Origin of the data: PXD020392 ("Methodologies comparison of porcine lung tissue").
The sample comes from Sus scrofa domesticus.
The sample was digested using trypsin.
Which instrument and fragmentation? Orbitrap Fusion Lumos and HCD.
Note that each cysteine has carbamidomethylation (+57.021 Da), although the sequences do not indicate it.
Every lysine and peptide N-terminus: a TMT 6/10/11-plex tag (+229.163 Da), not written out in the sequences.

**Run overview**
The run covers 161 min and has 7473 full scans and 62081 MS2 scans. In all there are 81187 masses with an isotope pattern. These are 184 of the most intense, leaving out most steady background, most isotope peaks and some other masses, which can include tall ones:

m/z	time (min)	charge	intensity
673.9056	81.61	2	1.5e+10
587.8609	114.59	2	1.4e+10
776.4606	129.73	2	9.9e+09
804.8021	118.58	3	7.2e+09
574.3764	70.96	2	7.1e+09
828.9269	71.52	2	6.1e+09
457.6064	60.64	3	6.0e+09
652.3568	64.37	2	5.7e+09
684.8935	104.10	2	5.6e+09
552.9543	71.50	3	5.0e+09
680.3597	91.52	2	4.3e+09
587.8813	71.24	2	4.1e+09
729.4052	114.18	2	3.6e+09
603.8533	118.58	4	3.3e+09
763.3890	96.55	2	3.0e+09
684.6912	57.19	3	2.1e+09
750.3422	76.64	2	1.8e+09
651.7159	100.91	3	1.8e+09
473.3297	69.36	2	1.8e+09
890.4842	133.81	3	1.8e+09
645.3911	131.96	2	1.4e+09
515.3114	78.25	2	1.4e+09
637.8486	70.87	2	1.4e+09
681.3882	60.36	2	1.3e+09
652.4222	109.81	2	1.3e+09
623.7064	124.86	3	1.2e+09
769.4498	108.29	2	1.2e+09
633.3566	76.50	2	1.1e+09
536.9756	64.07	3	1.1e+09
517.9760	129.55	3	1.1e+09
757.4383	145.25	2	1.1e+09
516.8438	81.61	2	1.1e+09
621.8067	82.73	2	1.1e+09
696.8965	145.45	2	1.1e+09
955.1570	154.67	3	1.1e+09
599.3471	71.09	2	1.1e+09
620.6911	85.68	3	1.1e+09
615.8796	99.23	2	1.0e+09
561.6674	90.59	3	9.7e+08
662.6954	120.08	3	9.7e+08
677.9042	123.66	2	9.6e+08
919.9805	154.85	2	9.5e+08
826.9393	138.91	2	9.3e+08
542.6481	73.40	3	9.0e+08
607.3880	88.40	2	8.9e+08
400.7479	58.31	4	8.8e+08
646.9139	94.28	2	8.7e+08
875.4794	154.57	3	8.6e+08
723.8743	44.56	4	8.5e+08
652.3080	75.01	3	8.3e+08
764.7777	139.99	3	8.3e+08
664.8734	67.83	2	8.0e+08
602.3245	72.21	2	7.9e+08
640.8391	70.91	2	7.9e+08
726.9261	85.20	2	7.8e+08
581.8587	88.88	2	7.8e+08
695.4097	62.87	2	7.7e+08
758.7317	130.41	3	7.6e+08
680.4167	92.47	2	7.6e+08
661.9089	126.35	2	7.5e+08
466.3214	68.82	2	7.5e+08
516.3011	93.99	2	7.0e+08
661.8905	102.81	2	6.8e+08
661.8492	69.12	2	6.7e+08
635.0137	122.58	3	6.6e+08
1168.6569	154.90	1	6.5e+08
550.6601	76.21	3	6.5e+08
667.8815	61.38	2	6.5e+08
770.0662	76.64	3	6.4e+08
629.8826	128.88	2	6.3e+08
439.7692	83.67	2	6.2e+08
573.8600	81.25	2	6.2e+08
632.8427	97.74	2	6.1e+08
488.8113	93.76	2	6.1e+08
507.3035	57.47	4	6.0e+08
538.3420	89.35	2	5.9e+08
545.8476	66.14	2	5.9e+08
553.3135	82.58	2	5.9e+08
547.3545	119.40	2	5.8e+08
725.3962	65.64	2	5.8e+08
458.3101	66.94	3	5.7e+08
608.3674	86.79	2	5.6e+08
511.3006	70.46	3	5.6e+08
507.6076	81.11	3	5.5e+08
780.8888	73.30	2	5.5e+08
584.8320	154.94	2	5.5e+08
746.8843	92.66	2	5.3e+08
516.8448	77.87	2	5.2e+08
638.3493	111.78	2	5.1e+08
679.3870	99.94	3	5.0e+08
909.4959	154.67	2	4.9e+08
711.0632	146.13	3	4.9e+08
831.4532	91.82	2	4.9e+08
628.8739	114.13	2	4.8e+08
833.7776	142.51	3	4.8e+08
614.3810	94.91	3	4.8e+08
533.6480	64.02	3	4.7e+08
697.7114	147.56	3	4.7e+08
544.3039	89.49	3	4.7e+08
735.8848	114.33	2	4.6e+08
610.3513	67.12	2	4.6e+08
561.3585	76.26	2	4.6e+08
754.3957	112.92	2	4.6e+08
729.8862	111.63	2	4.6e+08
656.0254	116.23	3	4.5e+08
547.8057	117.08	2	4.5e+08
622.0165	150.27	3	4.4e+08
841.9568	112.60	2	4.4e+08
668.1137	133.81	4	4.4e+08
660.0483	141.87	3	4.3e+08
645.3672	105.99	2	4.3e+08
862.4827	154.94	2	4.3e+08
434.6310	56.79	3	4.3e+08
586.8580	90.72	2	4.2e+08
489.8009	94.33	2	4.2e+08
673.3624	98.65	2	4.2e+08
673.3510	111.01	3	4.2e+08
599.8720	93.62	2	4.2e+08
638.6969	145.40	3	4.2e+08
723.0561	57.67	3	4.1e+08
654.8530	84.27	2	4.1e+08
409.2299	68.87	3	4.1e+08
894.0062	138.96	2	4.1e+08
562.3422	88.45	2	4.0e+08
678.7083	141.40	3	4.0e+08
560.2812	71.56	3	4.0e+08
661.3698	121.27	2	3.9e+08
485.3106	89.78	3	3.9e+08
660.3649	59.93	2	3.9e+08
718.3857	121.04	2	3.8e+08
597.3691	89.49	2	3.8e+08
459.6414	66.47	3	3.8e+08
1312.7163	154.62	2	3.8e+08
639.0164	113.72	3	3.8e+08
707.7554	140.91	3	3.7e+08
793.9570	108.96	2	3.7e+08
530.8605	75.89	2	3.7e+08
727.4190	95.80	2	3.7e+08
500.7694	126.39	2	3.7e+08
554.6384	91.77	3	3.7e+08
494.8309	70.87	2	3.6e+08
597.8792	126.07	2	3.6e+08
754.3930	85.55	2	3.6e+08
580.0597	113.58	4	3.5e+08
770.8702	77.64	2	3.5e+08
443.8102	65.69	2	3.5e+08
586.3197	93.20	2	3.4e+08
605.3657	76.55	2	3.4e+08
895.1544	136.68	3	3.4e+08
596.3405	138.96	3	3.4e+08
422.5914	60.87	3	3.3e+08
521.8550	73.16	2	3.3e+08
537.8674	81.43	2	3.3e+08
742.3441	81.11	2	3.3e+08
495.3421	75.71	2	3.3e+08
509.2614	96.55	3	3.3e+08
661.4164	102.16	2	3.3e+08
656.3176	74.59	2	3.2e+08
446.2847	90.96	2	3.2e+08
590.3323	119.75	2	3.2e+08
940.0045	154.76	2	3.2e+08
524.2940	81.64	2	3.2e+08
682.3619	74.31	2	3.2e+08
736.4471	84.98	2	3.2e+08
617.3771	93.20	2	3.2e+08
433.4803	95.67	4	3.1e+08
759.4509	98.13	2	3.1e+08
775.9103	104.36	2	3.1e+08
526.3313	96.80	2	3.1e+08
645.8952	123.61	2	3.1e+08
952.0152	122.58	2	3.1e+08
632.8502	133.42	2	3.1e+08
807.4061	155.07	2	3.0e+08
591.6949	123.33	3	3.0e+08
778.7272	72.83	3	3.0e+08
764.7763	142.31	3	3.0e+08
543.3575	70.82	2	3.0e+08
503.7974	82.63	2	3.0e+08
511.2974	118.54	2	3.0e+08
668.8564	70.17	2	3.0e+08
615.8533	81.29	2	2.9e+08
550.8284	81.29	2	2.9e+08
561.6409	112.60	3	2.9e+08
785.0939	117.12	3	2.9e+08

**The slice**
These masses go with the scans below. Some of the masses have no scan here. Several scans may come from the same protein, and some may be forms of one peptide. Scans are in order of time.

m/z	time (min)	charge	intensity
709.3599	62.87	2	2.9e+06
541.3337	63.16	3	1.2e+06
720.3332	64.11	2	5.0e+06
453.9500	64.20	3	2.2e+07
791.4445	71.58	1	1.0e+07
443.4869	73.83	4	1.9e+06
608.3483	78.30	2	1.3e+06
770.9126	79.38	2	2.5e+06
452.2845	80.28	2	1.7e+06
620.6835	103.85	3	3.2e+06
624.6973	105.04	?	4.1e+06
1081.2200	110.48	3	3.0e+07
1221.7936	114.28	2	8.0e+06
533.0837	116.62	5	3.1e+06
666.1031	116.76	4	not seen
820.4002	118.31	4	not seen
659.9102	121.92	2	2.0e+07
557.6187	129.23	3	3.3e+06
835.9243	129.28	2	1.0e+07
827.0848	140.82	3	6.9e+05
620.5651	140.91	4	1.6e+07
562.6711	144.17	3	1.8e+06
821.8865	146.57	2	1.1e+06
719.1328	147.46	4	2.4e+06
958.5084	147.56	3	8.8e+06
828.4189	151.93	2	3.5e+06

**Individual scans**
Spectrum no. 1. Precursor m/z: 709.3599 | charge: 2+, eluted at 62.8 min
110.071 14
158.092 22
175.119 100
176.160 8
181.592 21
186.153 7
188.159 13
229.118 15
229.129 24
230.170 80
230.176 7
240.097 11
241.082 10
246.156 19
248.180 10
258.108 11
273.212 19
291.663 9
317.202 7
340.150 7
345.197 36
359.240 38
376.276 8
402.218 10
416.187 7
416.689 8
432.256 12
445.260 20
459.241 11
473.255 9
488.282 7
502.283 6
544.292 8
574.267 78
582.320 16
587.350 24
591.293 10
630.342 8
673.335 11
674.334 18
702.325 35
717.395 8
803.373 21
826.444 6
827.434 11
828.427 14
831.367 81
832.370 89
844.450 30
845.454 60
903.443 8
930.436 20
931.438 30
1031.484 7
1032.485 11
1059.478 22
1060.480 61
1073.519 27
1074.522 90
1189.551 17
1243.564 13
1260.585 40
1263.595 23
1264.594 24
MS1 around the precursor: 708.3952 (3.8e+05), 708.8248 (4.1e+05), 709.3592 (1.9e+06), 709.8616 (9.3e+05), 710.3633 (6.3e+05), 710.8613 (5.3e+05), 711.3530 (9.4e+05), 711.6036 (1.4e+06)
Matched peaks: 175.12: y1 +R; 246.16: y2 +A; 359.24: y3 +I; 488.28: y4 +E; 587.35: y5 +V; 844.45: y7 +QE; 1073.52: y10 +GGN(+0.98); 345.20: b1 +D; 402.22: b2 +G; 459.24: b3 +G; 574.27: b4 +N(+0.98); 702.33: b5 +Q; 831.37: b6 +E; 930.44: b7 +V; 1059.48: b8 +E; 158.09: y1-NH3; 229.13: y2-NH3; 826.44: y7-H2O; 317.20: a1; 674.33: a5; 803.37: a6; 1031.48: a8; 229.12: internal EV; 240.10: internal QE-H2O; 258.11: internal QE; 230.17: whole tag
Peptide call: DGGN(+0.98)QEVEIAR 99%

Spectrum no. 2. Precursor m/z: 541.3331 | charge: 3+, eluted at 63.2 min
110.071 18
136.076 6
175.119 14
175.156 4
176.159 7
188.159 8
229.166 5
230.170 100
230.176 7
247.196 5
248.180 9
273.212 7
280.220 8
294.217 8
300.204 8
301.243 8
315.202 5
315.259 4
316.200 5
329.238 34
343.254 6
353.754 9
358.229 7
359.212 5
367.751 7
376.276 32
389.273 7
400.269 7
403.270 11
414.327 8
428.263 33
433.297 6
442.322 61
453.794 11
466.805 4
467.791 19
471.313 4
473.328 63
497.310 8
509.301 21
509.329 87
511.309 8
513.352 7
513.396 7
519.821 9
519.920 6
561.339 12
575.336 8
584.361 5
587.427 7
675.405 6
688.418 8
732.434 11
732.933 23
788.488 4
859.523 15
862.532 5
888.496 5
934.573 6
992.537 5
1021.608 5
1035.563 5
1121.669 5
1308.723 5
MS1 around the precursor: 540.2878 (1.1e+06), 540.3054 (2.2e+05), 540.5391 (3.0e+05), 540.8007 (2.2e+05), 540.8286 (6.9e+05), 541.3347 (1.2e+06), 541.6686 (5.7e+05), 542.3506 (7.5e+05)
Matched peaks: 376.28: y1 +K; 473.33: y2 +P; 688.42: y4 +SQ; 888.50: y6 +AE; 1035.56: y7 +F; 587.43: b1 +K; 294.22: b1++; 367.75: b2++ +F; 403.27: b3++ +A; 934.57: b4 +E; 467.79: b4++; 1021.61: b5 +S; 511.31: b5++; 575.34: b6++ +Q; 584.36: y3-NH3; 230.17: whole tag
Peptide call: KFAESQPK 99%

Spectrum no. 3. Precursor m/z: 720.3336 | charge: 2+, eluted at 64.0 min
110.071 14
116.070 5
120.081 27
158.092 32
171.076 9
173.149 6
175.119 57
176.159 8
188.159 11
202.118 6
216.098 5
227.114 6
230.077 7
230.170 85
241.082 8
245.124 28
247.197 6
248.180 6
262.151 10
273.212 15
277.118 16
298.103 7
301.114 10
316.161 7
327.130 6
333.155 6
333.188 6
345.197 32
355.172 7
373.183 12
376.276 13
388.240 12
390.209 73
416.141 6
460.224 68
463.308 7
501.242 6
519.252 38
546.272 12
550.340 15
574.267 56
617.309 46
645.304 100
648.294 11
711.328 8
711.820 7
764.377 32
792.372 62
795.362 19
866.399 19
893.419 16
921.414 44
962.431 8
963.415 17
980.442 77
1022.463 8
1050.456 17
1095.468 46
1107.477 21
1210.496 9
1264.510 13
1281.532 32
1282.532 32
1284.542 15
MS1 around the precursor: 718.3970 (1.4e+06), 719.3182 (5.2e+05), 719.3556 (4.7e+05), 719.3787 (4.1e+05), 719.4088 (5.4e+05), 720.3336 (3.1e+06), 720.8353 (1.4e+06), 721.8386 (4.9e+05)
Matched peaks: 175.12: y1 +R; 262.15: y2 +S; 333.19: y3 +A; 390.21: y4 +G; 519.25: y5 +E; 648.29: y6 +E; 795.36: y7 +F; 866.40: y8 +A; 980.44: y9 +N; 1095.47: y10 +D; 345.20: b1 +D; 460.22: b2 +D; 574.27: b3 +N; 645.30: b4 +A; 792.37: b5 +F; 921.41: b6 +E; 1050.46: b7 +E; 1107.48: b8 +G; 158.09: y1-NH3; 245.12: y2-NH3; 316.16: y3-NH3; 373.18: y4-NH3; 501.24: y5-H2O; 962.43: y9-H2O; 963.42: y9-NH3; 546.27: a3; 617.31: a4; 764.38: a5; 893.42: a6; 1022.46: a7; 711.33: precursor-H2O++; 711.82: precursor-NH3++; 216.10: internal GAS; 230.08: internal DN; 277.12: internal FE; 301.11: internal DNA; 333.16: internal NAF; 120.08: immonium F; 230.17: whole tag
Peptide call: DDNAFEEGASR 99%

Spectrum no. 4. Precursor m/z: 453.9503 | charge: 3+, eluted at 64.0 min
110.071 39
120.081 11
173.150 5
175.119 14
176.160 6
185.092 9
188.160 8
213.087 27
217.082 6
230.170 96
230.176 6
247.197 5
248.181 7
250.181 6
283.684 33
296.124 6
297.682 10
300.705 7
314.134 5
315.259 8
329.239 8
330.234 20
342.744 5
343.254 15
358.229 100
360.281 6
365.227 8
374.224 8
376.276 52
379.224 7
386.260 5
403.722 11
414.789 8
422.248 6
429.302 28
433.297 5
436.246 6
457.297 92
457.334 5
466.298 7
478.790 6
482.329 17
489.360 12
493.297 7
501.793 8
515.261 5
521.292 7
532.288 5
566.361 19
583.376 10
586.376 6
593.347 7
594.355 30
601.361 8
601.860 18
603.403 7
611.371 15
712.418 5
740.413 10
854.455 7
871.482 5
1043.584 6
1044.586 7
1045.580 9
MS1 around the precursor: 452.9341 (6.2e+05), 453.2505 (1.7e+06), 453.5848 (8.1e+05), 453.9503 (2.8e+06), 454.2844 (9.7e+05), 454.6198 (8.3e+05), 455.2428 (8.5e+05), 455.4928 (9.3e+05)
Matched peaks: 376.28: y1 +K; 489.36: y2 +L; 603.40: y3 +N; 343.25: b1 +L; 250.18: b2++ +R; 379.22: b4++ +EE; 871.48: b5 +N; 436.25: b5++; 586.38: y3-NH3; 482.33: b2-NH3; 611.37: b3-NH3; 740.41: b4-NH3; 854.46: b5-NH3; 315.26: a1; 230.17: whole tag
Peptide call: LREENLK 99%

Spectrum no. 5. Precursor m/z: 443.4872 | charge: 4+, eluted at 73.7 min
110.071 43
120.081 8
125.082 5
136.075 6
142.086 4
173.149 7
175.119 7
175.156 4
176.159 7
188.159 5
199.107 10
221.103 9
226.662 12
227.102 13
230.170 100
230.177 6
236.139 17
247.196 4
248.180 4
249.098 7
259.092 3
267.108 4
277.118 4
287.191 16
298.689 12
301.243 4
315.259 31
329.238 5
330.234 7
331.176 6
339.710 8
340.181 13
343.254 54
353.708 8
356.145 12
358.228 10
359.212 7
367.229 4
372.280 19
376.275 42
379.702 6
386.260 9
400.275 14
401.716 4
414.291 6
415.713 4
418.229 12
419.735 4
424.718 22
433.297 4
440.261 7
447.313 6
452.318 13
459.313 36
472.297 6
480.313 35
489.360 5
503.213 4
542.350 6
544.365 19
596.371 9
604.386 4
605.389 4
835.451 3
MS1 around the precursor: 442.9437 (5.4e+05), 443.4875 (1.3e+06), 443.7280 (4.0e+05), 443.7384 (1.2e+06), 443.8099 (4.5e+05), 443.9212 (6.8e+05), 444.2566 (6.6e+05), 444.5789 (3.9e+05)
Matched peaks: 376.28: y1 +K; 343.25: b1 +L; 480.31: b2 +H; 353.71: b4++ +PE; 835.45: b5 +E; 418.23: b5++; 459.31: y2-CH4SO; 596.37: y3-CH4SO; 315.26: a1; 452.32: a2; 356.15: internal PEE; 503.21: internal PEEF; 110.07: immonium H; 120.08: immonium F; 230.17: whole tag
Peptide call: LHPEEFEHM(+15.99)K 98%

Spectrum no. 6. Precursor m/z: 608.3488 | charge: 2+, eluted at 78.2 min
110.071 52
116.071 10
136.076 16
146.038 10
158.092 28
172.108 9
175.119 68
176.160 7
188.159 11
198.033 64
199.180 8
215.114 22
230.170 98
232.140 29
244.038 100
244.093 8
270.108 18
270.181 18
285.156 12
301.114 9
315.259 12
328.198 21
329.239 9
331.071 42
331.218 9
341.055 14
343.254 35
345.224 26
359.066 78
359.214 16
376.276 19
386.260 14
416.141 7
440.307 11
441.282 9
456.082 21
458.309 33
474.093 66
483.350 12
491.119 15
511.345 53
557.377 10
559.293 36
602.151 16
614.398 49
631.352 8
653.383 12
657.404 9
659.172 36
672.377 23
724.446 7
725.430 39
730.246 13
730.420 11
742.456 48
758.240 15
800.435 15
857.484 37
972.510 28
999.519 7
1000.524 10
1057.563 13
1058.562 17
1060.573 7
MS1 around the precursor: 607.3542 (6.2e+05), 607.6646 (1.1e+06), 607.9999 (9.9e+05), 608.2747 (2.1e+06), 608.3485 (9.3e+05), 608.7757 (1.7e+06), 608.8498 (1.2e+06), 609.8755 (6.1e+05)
Matched peaks: 175.12: y1 +R; 657.40: y5; 857.48: y7 +AE; 359.21: b1 +E; 559.29: b3 +AE; 672.38: b4 +L; 800.44: b5 +Q; 158.09: y1-NH3; 331.22: a1; 230.17: whole tag
Peptide call: EAELQQLR 95%
Probable co-eluting peptide: LPAHSSPGDVAQSGLR, charge 3, m/z 607.66; its peaks: 345.22: y3; 440.31: b2; 511.35: b3; 631.35: y6; 730.42: y7; 999.52: y10

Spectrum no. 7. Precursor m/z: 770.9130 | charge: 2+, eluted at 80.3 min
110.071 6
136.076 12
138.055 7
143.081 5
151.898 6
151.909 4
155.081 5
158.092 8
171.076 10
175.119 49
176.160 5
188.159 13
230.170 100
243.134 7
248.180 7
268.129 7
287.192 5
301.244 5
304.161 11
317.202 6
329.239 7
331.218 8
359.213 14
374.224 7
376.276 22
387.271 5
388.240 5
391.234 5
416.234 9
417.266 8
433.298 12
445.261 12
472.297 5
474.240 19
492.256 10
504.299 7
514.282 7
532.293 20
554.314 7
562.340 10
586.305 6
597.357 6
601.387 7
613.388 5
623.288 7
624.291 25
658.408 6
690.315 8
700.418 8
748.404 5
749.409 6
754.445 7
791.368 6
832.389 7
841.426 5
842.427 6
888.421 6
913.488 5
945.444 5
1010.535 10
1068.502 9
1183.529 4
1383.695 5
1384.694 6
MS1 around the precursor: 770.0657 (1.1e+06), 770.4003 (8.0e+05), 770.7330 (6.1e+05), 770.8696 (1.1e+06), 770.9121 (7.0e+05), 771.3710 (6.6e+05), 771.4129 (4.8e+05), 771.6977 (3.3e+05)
Matched peaks: 175.12: y1 +R; 317.20: b1 +S; 374.22: b2 +G; 445.26: b3 +A; 532.29: b4 +S; 158.09: y1-NH3; 514.28: b4-H2O; 417.27: a3; 504.30: a4; 230.17: whole tag
Peptide call: SGASPPPVSELDR 90%

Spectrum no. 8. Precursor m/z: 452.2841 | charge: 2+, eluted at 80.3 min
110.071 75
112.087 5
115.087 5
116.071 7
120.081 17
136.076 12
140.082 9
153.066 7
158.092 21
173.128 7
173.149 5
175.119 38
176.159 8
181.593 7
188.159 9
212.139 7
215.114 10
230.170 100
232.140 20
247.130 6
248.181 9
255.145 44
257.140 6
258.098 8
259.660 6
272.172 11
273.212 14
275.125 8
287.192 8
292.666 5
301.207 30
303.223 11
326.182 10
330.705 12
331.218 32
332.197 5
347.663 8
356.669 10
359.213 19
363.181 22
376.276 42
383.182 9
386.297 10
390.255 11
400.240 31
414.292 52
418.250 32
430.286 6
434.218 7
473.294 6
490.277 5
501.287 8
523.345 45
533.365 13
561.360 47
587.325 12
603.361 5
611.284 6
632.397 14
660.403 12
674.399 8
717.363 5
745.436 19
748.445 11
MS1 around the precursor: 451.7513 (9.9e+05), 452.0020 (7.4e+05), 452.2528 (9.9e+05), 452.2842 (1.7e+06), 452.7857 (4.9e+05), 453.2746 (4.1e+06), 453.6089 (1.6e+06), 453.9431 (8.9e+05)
Matched peaks: nothing assigned
Peptide call: no reliable match

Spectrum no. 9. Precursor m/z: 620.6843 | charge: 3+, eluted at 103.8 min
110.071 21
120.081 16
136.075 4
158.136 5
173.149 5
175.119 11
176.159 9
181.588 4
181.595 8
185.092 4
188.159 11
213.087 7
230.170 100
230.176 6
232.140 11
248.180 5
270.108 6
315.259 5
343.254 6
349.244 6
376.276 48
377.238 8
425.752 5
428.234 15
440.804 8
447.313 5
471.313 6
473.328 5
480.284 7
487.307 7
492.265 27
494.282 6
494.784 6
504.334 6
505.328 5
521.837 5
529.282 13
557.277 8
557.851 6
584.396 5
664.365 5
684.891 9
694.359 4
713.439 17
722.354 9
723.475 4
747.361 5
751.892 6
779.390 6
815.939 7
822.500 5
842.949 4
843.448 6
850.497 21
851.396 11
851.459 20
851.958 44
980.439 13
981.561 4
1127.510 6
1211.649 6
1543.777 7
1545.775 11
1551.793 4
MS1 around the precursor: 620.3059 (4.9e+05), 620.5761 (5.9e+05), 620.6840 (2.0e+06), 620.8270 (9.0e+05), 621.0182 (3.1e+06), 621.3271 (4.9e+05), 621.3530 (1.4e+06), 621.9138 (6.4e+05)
Matched peaks: 376.28: y1 +K; 440.80: y3++ +FK; 505.33: y4++ +E; 684.89: y7++ +TEE; 377.24: b1 +F; 492.27: b2 +D; 722.35: b4 +TE; 851.40: b5 +E; 980.44: b6 +E; 1127.51: b7 +F; 349.24: a1; 694.36: a4; 120.08: immonium F; 230.17: whole tag
Peptide call: FDTEEEFKK 99%
Probable co-eluting peptide: IQLEHHISPGDFPDCQK, charge 4, m/z 620.58; its peaks: 471.31: b2; 504.33: y2; 584.40: b3; 664.37: y3; 713.44: b4; 779.39: y4; 850.50: b5

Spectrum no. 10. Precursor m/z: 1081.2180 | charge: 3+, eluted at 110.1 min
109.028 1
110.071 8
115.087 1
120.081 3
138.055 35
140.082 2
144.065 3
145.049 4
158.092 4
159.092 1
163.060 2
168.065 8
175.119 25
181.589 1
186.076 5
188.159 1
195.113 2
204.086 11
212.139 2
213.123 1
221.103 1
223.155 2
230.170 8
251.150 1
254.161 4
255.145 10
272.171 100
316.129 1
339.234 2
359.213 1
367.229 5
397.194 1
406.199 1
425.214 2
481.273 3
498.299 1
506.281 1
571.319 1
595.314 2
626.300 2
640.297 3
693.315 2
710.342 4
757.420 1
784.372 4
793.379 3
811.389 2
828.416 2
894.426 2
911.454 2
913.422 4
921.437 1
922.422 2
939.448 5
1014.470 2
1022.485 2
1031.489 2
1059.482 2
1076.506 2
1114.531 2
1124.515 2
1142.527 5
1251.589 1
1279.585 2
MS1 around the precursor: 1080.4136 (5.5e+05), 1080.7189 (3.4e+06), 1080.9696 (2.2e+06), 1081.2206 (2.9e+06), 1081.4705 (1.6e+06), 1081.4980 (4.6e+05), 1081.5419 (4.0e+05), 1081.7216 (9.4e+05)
Matched peaks: nothing assigned
Peptide call: no reliable match

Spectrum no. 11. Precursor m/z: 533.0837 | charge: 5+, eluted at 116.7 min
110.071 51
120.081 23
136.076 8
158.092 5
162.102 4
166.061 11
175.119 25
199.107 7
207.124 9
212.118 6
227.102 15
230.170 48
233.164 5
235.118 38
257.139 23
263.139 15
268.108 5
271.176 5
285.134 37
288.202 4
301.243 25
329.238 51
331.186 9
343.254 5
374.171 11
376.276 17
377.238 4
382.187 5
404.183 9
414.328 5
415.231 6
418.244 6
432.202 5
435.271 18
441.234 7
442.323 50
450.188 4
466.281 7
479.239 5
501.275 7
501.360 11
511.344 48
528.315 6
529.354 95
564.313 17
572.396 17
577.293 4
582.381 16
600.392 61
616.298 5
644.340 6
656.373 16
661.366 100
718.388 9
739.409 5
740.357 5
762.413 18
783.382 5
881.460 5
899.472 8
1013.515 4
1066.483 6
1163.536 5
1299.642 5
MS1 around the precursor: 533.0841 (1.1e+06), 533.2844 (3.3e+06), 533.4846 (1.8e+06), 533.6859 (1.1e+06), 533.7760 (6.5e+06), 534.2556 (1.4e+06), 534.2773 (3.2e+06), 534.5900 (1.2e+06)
Matched peaks: 175.12: y1 +R; 288.20: y2 +L; 435.27: y3 +F; 564.31: y4 +E; 661.37: y5 +P; 331.19: y5++; 762.41: y6 +T; 899.47: y7 +H; 1013.52: y8 +N; 1299.64: y11 +GQT; 329.24: b1 +V; 442.32: b2 +L; 529.35: b3 +S; 600.39: b4 +A; 466.28: b7++ +PPH; 158.09: y1-NH3; 271.18: y2-NH3; 418.24: y3-NH3; 644.34: y5-NH3; 881.46: y7-H2O; 441.23: y7-H2O++; 783.38: y13-H2O++; 511.34: b3-H2O; 582.38: b4-H2O; 301.24: a1; 414.33: a2; 501.36: a3; 572.40: a4; 199.11: internal TP; 207.12: internal PH-CO; 227.10: internal PE; 235.12: internal PH; 257.14: internal HF-CO; 285.13: internal HF; 374.17: internal PEF; 382.19: internal PHF; 432.20: internal FHF; 479.24: internal PPHF; 616.30: internal PPHFH; 110.07: immonium H; 120.08: immonium F; 230.17: whole tag
Peptide call: VLSAPPHFHFGQTNHTPEFLR 99%

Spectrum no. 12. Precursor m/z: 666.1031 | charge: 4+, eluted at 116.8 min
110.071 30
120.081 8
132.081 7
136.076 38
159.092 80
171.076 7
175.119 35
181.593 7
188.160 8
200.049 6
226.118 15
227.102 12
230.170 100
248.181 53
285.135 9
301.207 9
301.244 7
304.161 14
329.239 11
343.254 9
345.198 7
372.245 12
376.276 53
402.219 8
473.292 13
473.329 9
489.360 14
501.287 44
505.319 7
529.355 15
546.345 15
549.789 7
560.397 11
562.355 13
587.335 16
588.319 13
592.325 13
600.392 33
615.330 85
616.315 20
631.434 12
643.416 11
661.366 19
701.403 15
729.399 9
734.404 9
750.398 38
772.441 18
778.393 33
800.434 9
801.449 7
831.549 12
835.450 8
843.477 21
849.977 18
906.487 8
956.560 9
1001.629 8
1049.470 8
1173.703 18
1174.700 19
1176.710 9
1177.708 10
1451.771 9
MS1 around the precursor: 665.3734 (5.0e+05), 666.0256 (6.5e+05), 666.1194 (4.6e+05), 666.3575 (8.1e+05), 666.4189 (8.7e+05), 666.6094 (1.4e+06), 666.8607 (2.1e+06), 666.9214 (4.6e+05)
Same neutral mass as scan 11, at another charge and at about the same time. Shared peaks include scan 11's b1, b3, b4, y1 and y5.
Matched peaks: 175.12: y1 +R; 661.37: y5; 778.39: y20+++; 329.24: b1 +V; 529.36: b3 +LS; 600.39: b4 +A; 301.24: a1; 110.07: immonium H; 120.08: immonium F; 230.17: whole tag
Peptide call: VLSAPPHFHFGQTNHTPEFLR 90%

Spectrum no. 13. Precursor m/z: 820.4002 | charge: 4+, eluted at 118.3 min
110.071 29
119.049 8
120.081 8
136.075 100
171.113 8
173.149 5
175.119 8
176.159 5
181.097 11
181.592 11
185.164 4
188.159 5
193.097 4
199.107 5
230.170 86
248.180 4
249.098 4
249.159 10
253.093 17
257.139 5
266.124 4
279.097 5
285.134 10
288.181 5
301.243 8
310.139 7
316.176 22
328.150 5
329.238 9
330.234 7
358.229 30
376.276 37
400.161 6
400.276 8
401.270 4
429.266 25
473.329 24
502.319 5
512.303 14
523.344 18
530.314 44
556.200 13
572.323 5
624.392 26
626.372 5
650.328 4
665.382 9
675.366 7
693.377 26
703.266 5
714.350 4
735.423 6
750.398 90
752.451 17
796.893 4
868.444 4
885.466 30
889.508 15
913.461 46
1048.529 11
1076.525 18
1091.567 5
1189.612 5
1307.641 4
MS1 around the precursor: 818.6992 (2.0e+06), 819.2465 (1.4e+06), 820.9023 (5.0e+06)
Matched peaks: 376.28: y1 +K; 523.34: y2 +F; 624.39: y3 +T; 752.45: y4 +Q; 889.51: y5 +H; 1091.57: y7 +SD; 1307.64: y9 +DT; 358.23: b1 +Q; 429.27: b2 +A; 530.31: b3 +T; 693.38: b4 +Y; 750.40: b5 +G; 913.46: b6 +Y; 1076.53: b7 +Y; 1189.61: b8 +L; 735.42: y4-NH3; 512.30: b3-H2O; 675.37: b4-H2O; 330.23: a1; 401.27: a2; 502.32: a3; 665.38: a4; 885.47: a6; 1048.53: a7; 171.11: internal LG; 181.10: internal PT-H2O; 199.11: internal PT; 253.09: internal HD; 257.14: internal FH-CO; 266.12: internal HQ; 285.13: internal FH; 310.14: internal PTE-H2O; 328.15: internal PTE; 400.16: internal FHD; 110.07: immonium H; 120.08: immonium F; 136.08: immonium Y; 230.17: whole tag
Peptide call: QATYGYYLGNPTEFHDTSDHQTFK 99%

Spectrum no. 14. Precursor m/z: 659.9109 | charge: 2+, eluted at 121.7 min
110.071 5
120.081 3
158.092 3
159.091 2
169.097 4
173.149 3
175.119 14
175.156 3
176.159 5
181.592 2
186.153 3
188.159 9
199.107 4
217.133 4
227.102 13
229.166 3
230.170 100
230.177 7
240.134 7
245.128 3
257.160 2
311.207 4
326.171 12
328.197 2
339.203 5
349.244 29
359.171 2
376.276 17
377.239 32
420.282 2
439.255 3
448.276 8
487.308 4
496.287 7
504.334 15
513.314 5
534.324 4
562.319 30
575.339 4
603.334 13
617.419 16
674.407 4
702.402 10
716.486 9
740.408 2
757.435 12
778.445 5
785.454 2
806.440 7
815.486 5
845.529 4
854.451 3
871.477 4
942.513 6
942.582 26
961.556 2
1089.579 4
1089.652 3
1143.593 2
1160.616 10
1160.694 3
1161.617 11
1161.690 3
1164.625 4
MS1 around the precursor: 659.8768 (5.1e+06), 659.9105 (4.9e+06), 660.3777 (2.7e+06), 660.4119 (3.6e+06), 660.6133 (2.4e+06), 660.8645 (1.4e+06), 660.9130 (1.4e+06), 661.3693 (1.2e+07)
Matched peaks: 376.28: y1 +K; 504.33: y2 +Q; 617.42: y3 +L; 716.49: y4 +V; 845.53: y5 +E; 942.58: y6 +P; 377.24: b1 +F; 603.33: b3 +PE; 702.40: b4 +V; 815.49: b5 +L; 487.31: y2-NH3; 349.24: a1; 575.34: a3; 674.41: a4; 326.17: internal PEV; 439.26: internal PEVL; 120.08: immonium F; 230.17: whole tag
Peptide call: FPEVLQK 99%

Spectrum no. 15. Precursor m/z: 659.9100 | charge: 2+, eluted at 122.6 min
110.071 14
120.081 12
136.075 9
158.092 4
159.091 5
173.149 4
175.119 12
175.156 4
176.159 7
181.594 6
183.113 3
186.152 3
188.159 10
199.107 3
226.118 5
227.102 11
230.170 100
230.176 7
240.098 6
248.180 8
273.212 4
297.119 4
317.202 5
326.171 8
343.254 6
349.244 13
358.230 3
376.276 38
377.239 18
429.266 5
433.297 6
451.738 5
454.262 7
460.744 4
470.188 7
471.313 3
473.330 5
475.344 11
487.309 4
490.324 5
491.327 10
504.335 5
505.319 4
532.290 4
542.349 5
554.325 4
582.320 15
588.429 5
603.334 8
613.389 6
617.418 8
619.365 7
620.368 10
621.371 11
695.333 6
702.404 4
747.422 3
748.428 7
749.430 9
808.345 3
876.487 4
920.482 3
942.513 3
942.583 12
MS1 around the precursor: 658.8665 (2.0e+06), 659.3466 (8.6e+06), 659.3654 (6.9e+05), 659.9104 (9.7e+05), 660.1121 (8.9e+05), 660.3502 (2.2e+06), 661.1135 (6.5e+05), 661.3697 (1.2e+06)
The same precursor as scan 14. Shared peaks include that scan's b1, b3, b4, y1, y2, y3 and y6.
Matched peaks: 376.28: y1 +K; 504.34: y2 +Q; 617.42: y3 +L; 942.58: y6 +PEV; 377.24: b1 +F; 603.33: b3 +PE; 702.40: b4 +V; 487.31: y2-NH3; 349.24: a1; 326.17: internal PEV; 120.08: immonium F; 230.17: whole tag
Peptide call: FPEVLQK 95%

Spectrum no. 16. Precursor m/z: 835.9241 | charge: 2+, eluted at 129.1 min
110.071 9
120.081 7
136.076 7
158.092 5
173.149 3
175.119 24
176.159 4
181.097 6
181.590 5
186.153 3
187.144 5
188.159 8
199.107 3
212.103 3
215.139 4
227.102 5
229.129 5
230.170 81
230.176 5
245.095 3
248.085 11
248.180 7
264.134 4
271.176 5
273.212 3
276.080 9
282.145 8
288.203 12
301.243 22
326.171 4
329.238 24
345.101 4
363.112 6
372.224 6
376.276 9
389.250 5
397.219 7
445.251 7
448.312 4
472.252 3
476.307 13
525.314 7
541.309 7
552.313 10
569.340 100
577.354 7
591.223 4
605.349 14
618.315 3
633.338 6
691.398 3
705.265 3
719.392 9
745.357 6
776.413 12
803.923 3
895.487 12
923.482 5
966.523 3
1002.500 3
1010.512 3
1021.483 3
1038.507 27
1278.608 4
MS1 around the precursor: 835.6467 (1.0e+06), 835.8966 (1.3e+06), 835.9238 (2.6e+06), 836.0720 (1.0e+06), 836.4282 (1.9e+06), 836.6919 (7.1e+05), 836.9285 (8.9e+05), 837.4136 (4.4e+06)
Matched peaks: 175.12: y1 +R; 288.20: y2 +L; 389.25: y3 +T; 633.34: y5 +PM(+15.99); 329.24: b1 +V; 476.31: b2 +F; 605.35: b3 +E; 719.39: b4 +N; 776.41: b5 +G; 923.48: b6 +F; 1038.51: b7 +D; 158.09: y1-NH3; 271.18: y2-NH3; 372.22: y3-NH3; 569.34: y5-CH4SO; 1002.50: y9-CH4SO; 1278.61: y11-CH4SO; 1021.48: b7-NH3; 301.24: a1; 448.31: a2; 577.35: a3; 691.40: a4; 895.49: a6; 1010.51: a7; 803.92: precursor-CH4SO++; 120.08: immonium F; 230.17: whole tag
Peptide call: VFENGFDPM(+15.99)TLR 99%

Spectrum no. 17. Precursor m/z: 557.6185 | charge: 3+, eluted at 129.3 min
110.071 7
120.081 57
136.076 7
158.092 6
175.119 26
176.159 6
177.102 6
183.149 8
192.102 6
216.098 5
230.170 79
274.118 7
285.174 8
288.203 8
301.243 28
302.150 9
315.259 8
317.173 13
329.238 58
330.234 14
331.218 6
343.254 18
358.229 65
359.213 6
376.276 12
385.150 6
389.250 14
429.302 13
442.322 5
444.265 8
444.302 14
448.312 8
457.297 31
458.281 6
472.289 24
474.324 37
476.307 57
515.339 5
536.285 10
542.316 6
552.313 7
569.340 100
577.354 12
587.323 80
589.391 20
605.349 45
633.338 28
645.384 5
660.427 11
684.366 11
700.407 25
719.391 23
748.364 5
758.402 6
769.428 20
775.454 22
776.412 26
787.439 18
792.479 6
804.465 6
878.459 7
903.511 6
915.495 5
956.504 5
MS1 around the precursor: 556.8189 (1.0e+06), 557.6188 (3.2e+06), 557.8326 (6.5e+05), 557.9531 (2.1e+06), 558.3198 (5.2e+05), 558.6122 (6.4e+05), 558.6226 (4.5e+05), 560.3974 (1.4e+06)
Same neutral mass as scan 16, at another charge and at about the same time. Recurring here: scan 16's b2, b3, b4, b5, y1, y2, y3 and y5.
Matched peaks: 175.12: y1 +R; 288.20: y2 +L; 389.25: y3 +T; 536.29: y4 +M(+15.99); 633.34: y5 +P; 317.17: y5++; 748.36: y6 +D; 329.24: b1 +V; 476.31: b2 +F; 605.35: b3 +E; 719.39: b4 +N; 776.41: b5 +G; 158.09: y1-NH3; 472.29: y4-CH4SO; 569.34: y5-CH4SO; 285.17: y5-CH4SO++; 684.37: y6-CH4SO; 758.40: b5-H2O; 301.24: a1; 448.31: a2; 577.35: a3; 120.08: immonium F; 230.17: whole tag
Peptide call: VFENGFDPM(+15.99)TLR 99%

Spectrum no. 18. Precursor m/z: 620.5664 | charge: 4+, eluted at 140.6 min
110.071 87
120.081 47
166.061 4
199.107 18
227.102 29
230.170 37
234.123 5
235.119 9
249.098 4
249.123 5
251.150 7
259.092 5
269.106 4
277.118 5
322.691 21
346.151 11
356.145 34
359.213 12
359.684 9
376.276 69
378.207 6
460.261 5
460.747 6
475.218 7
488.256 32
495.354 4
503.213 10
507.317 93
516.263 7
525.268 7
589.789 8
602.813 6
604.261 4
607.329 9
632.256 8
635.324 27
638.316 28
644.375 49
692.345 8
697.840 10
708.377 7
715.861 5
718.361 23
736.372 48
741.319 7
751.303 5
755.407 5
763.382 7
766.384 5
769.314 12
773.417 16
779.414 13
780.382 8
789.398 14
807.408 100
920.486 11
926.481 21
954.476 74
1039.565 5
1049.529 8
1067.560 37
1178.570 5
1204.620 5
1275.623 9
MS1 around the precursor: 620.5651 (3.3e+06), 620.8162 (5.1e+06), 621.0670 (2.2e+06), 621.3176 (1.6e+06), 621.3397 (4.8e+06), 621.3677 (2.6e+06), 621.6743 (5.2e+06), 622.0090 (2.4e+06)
Matched peaks: 376.28: y1 +K; 507.32: y2 +M; 644.38: y3 +H; 322.69: y3++; 773.42: y4 +E; 920.49: y5 +F; 460.75: y5++; 1049.53: y6 +E; 525.27: y6++; 1178.57: y7 +E; 589.79: y7++; 1275.62: y8 +P; 638.32: y8++; 763.38: y10++ +LH; 359.21: b1 +E; 488.26: b2 +E; 635.32: b3 +F; 736.37: b4 +T; 807.41: b5 +A; 954.48: b6 +F; 1067.56: b7 +L; 1204.62: b8 +H; 602.81: b8++; 715.86: b10++ +PE; 780.38: b11++ +E; 755.41: y4-H2O; 378.21: y4-H2O++; 516.26: y6-H2O++; 697.84: y9-H2O++; 718.36: b4-H2O; 789.40: b5-H2O; 460.26: a2; 607.33: a3; 708.38: a4; 779.41: a5; 926.48: a6; 1039.57: a7; 199.11: internal PE-CO; 227.10: internal PE; 235.12: internal HP; 249.12: internal FT; 251.15: internal LH; 259.09: internal EE; 269.11: internal HM; 277.12: internal EF; 356.15: internal PEE; 503.21: internal PEEF; 632.26: internal PEEFE; 769.31: internal PEEFEH; 110.07: immonium H; 120.08: immonium F; 230.17: whole tag
Peptide call: EEFTAFLHPEEFEHMK 99%

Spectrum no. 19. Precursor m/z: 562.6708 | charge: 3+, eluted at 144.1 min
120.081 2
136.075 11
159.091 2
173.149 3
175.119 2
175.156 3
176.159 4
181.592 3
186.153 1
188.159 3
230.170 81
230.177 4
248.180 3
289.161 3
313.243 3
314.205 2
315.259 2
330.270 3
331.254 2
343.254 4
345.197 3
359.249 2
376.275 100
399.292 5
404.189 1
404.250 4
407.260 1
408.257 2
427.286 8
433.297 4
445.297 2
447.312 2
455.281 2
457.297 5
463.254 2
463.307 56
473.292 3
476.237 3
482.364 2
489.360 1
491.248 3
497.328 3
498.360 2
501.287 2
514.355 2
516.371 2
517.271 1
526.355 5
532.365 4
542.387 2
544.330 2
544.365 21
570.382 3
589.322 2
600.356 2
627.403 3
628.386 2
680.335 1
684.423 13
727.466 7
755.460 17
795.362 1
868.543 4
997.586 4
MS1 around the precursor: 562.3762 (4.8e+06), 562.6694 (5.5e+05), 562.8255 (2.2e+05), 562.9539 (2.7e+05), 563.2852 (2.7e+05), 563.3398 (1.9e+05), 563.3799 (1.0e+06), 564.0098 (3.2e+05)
Matched peaks: nothing assigned
Peptide call: no peptide assigned

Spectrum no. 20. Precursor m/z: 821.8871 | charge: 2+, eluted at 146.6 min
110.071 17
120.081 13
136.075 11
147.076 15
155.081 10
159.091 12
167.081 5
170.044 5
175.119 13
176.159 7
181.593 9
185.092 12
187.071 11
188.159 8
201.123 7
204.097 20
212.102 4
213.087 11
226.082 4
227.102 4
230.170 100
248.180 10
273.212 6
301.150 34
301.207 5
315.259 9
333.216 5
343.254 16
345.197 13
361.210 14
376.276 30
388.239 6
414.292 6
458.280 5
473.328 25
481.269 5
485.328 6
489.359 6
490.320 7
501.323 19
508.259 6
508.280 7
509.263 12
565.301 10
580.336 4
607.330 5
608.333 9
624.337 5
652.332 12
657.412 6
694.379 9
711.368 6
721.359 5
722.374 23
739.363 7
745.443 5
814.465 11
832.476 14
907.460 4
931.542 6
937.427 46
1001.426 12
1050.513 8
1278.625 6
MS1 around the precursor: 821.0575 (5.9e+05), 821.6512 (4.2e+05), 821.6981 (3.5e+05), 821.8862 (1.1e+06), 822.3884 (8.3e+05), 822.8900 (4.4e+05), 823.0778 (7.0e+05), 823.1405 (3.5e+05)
Matched peaks: 147.08: y1 +Q; 204.10: y2 +G; 301.15: y3 +P; 361.21: b1 +M; 508.28: b2 +F; 565.30: b3 +G; 652.33: b4 +S; 739.36: b5 +S; 1001.43: b7 +M(+15.99)D; 187.07: y2-NH3; 624.34: y6-H2O; 721.36: b5-H2O; 937.43: b7-CH4SO; 1050.51: b8-CH4SO; 1278.63: b10-CH4SO; 333.22: a1; 711.37: a5; 120.08: immonium F; 230.17: whole tag
Peptide call: MFGSSM(+15.99)DLIDPGQ 99%

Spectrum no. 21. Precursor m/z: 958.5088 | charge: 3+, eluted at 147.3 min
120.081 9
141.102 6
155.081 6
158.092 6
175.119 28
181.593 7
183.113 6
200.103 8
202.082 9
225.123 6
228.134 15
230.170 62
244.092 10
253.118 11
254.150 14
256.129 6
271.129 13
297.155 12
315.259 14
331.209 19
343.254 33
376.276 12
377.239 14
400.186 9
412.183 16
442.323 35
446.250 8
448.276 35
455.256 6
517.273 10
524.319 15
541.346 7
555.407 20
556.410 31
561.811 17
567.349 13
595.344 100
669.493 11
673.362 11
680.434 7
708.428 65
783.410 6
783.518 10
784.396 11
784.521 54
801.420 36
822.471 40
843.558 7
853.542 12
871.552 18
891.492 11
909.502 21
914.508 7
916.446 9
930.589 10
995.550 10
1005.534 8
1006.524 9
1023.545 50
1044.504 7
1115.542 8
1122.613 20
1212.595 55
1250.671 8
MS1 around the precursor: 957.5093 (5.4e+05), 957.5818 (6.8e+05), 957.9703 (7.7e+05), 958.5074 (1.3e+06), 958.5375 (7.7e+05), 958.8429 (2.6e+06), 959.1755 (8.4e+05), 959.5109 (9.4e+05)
Matched peaks: 175.12: y1 +R; 331.21: y3 +GV; 517.27: y5 +GE; 673.36: y7 +GV; 801.42: y8 +Q; 916.45: y9 +D; 1044.50: y10 +Q; 1115.54: y11 +A; 1212.60: y12 +P; 377.24: b1 +F; 448.28: b2 +A; 595.34: b3 +F; 708.43: b4 +I; 822.47: b5 +N; 909.50: b6 +S; 1023.55: b7 +N; 1122.61: b8 +V; 1250.67: b9 +Q; 158.09: y1-NH3; 783.41: y8-H2O; 784.40: y8-NH3; 891.49: b6-H2O; 1005.53: b7-H2O; 1006.52: b7-NH3; 567.35: a3; 680.43: a4; 995.55: a7; 200.10: internal AQ; 202.08: internal NS; 228.13: internal IN; 244.09: internal QD; 297.16: internal PAQ; 412.18: internal PAQD; 120.08: immonium F; 230.17: whole tag
Peptide call: FAFINSNVQVAQLPAQDQGVGEGVR 99%

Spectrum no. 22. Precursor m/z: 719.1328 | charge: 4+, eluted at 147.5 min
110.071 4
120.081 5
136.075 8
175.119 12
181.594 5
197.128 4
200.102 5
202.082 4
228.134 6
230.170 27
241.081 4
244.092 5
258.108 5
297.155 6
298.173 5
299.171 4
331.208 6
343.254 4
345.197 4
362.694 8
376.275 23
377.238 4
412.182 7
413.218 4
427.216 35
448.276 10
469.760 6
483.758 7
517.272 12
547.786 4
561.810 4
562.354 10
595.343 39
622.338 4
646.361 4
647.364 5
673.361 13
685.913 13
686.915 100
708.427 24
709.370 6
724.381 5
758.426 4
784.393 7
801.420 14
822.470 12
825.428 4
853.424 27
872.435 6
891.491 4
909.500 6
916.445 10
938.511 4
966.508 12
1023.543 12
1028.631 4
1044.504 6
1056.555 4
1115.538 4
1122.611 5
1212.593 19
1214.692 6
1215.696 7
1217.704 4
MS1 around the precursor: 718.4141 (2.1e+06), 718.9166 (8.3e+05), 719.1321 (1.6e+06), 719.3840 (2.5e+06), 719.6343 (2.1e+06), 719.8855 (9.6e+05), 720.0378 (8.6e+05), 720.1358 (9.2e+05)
The same neutral mass as scan 21, in a different charge state and at about the same time. The peaks in common include scan 21's y3, y5, y7, y8, y9, y10, y11 and y12.
Matched peaks: 175.12: y1 +R; 331.21: y3 +GV; 517.27: y5 +GE; 673.36: y7 +GV; 801.42: y8 +Q; 916.45: y9 +D; 1044.50: y10 +Q; 1115.54: y11 +A; 1212.59: y12 +P; 377.24: b1 +F; 448.28: b2 +A; 595.34: b3 +F; 708.43: b4 +I; 822.47: b5 +N; 909.50: b6 +S; 1023.54: b7 +N; 1122.61: b8 +V; 784.39: y8-NH3; 891.49: b6-H2O; 244.09: internal GEG; 297.16: internal PAQ; 299.17: internal QVA; 412.18: internal PAQD; 120.08: immonium F; 230.17: whole tag
Peptide call: FAFINSNVQVAQLPAQDQGVGEGVR 99%

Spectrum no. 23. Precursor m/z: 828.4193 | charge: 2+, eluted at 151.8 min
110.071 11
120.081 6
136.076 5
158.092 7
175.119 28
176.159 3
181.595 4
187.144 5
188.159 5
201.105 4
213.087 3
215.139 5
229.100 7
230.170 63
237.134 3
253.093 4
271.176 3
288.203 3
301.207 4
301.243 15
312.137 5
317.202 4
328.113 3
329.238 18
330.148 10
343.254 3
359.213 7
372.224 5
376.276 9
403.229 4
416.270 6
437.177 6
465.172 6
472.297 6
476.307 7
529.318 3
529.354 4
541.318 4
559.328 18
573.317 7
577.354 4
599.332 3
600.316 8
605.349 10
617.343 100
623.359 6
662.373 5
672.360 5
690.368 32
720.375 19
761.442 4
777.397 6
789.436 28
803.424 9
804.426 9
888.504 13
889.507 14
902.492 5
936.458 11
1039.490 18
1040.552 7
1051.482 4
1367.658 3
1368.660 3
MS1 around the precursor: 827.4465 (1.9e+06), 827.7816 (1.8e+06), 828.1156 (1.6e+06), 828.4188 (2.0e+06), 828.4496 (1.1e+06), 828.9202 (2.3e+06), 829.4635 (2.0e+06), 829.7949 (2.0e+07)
Relative to scan 16, this peptide measures about 15.01 Da lighter. Shared peaks include scan 16's b1, b2, b3, y1 and y2.
Matched peaks: 175.12: y1 +R; 288.20: y2 +L; 617.34: y5 +PMT; 936.46: y8 +GFD; 1051.48: y9 +N(+0.98); 329.24: b1 +V; 476.31: b2 +F; 605.35: b3 +E; 720.38: b4 +N(+0.98); 777.40: b5 +G; 1039.49: b7 +FD; 158.09: y1-NH3; 271.18: y2-NH3; 372.22: y3-NH3; 599.33: y5-H2O; 600.32: y5-NH3; 301.24: a1; 577.35: a3; 187.14: internal TL-CO; 201.11: internal PM-CO; 213.09: internal DP; 215.14: internal TL; 229.10: internal PM; 312.14: internal PMT-H2O; 330.15: internal PMT; 120.08: immonium F; 230.17: whole tag
Peptide call: VFEN(+0.98)GFDPMTLR 99%

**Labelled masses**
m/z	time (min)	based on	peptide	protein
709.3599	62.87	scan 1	DGGN(+0.98)QEVEIAR	PRKAR2A
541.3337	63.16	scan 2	KFAESQPK	EEF1G
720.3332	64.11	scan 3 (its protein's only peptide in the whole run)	DDNAFEEGASR	OPTN (rests on one peptide)
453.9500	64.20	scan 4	LREENLK	RARS1
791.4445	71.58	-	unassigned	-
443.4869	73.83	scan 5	LHPEEFEHM(+15.99)K	RCN1
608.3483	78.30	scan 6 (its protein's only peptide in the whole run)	EAELQQLR	LZTS2 (rests on one peptide)
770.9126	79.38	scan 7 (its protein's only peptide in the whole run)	SGASPPPVSELDR	TMEM160 (rests on one peptide)
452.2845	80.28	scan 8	unassigned	-
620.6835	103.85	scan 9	FDTEEEFKK	RARS1
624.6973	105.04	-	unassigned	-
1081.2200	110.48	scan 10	unassigned	-
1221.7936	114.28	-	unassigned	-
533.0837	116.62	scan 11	VLSAPPHFHFGQTNHTPEFLR	EEF1G
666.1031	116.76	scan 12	VLSAPPHFHFGQTNHTPEFLR	EEF1G
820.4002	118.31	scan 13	QATYGYYLGNPTEFHDTSDHQTFK	RCN1
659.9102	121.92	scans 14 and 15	FPEVLQK	RARS1
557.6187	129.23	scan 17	VFENGFDPM(+15.99)TLR	ELANE
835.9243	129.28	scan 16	VFENGFDPM(+15.99)TLR	ELANE
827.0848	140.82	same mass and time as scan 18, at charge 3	EEFTAFLHPEEFEHMK	RCN1
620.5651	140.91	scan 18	EEFTAFLHPEEFEHMK	RCN1
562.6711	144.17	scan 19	unassigned	-
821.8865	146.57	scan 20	MFGSSM(+15.99)DLIDPGQ	PRKAR2A
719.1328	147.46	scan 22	FAFINSNVQVAQLPAQDQGVGEGVR	ELANE
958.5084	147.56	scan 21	FAFINSNVQVAQLPAQDQGVGEGVR	ELANE
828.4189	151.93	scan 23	VFEN(+0.98)GFDPMTLR	ELANE

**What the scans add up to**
- Scans 1 and 20: 2 peptides of cAMP-dependent protein kinase type II-alpha regulatory subunit (PRKAR2A, C1PIG4). These scans cover residues 316-326 and 389-401 of its 401 residues.
- Scans 2, 11 and 12: 2 peptides of Elongation factor 1-gamma (EEF1G, Q29387). These scans cover residues 26-46 and 215-222 of its 432 residues.
- Scans 4, 9, 14 and 15: 3 peptides of Arginine--tRNA ligase, cytoplasmic (RARS1, A0A4X1U740). These scans cover residues 44-50, 280-288 and 581-587 of its 665 residues.
- Scans 5, 13 and 18: 3 peptides of Reticulocalbin-1 (RCN1, A0A4X1SU18). These scans cover residues 217-240 and 264-279 of its 406 residues.
- Scans 16, 17, 21, 22 and 23: 2 peptides of Elastase, neutrophil expressed (ELANE, A0A8D1C199). These scans cover residues 104-115 and 126-150 of its 271 residues.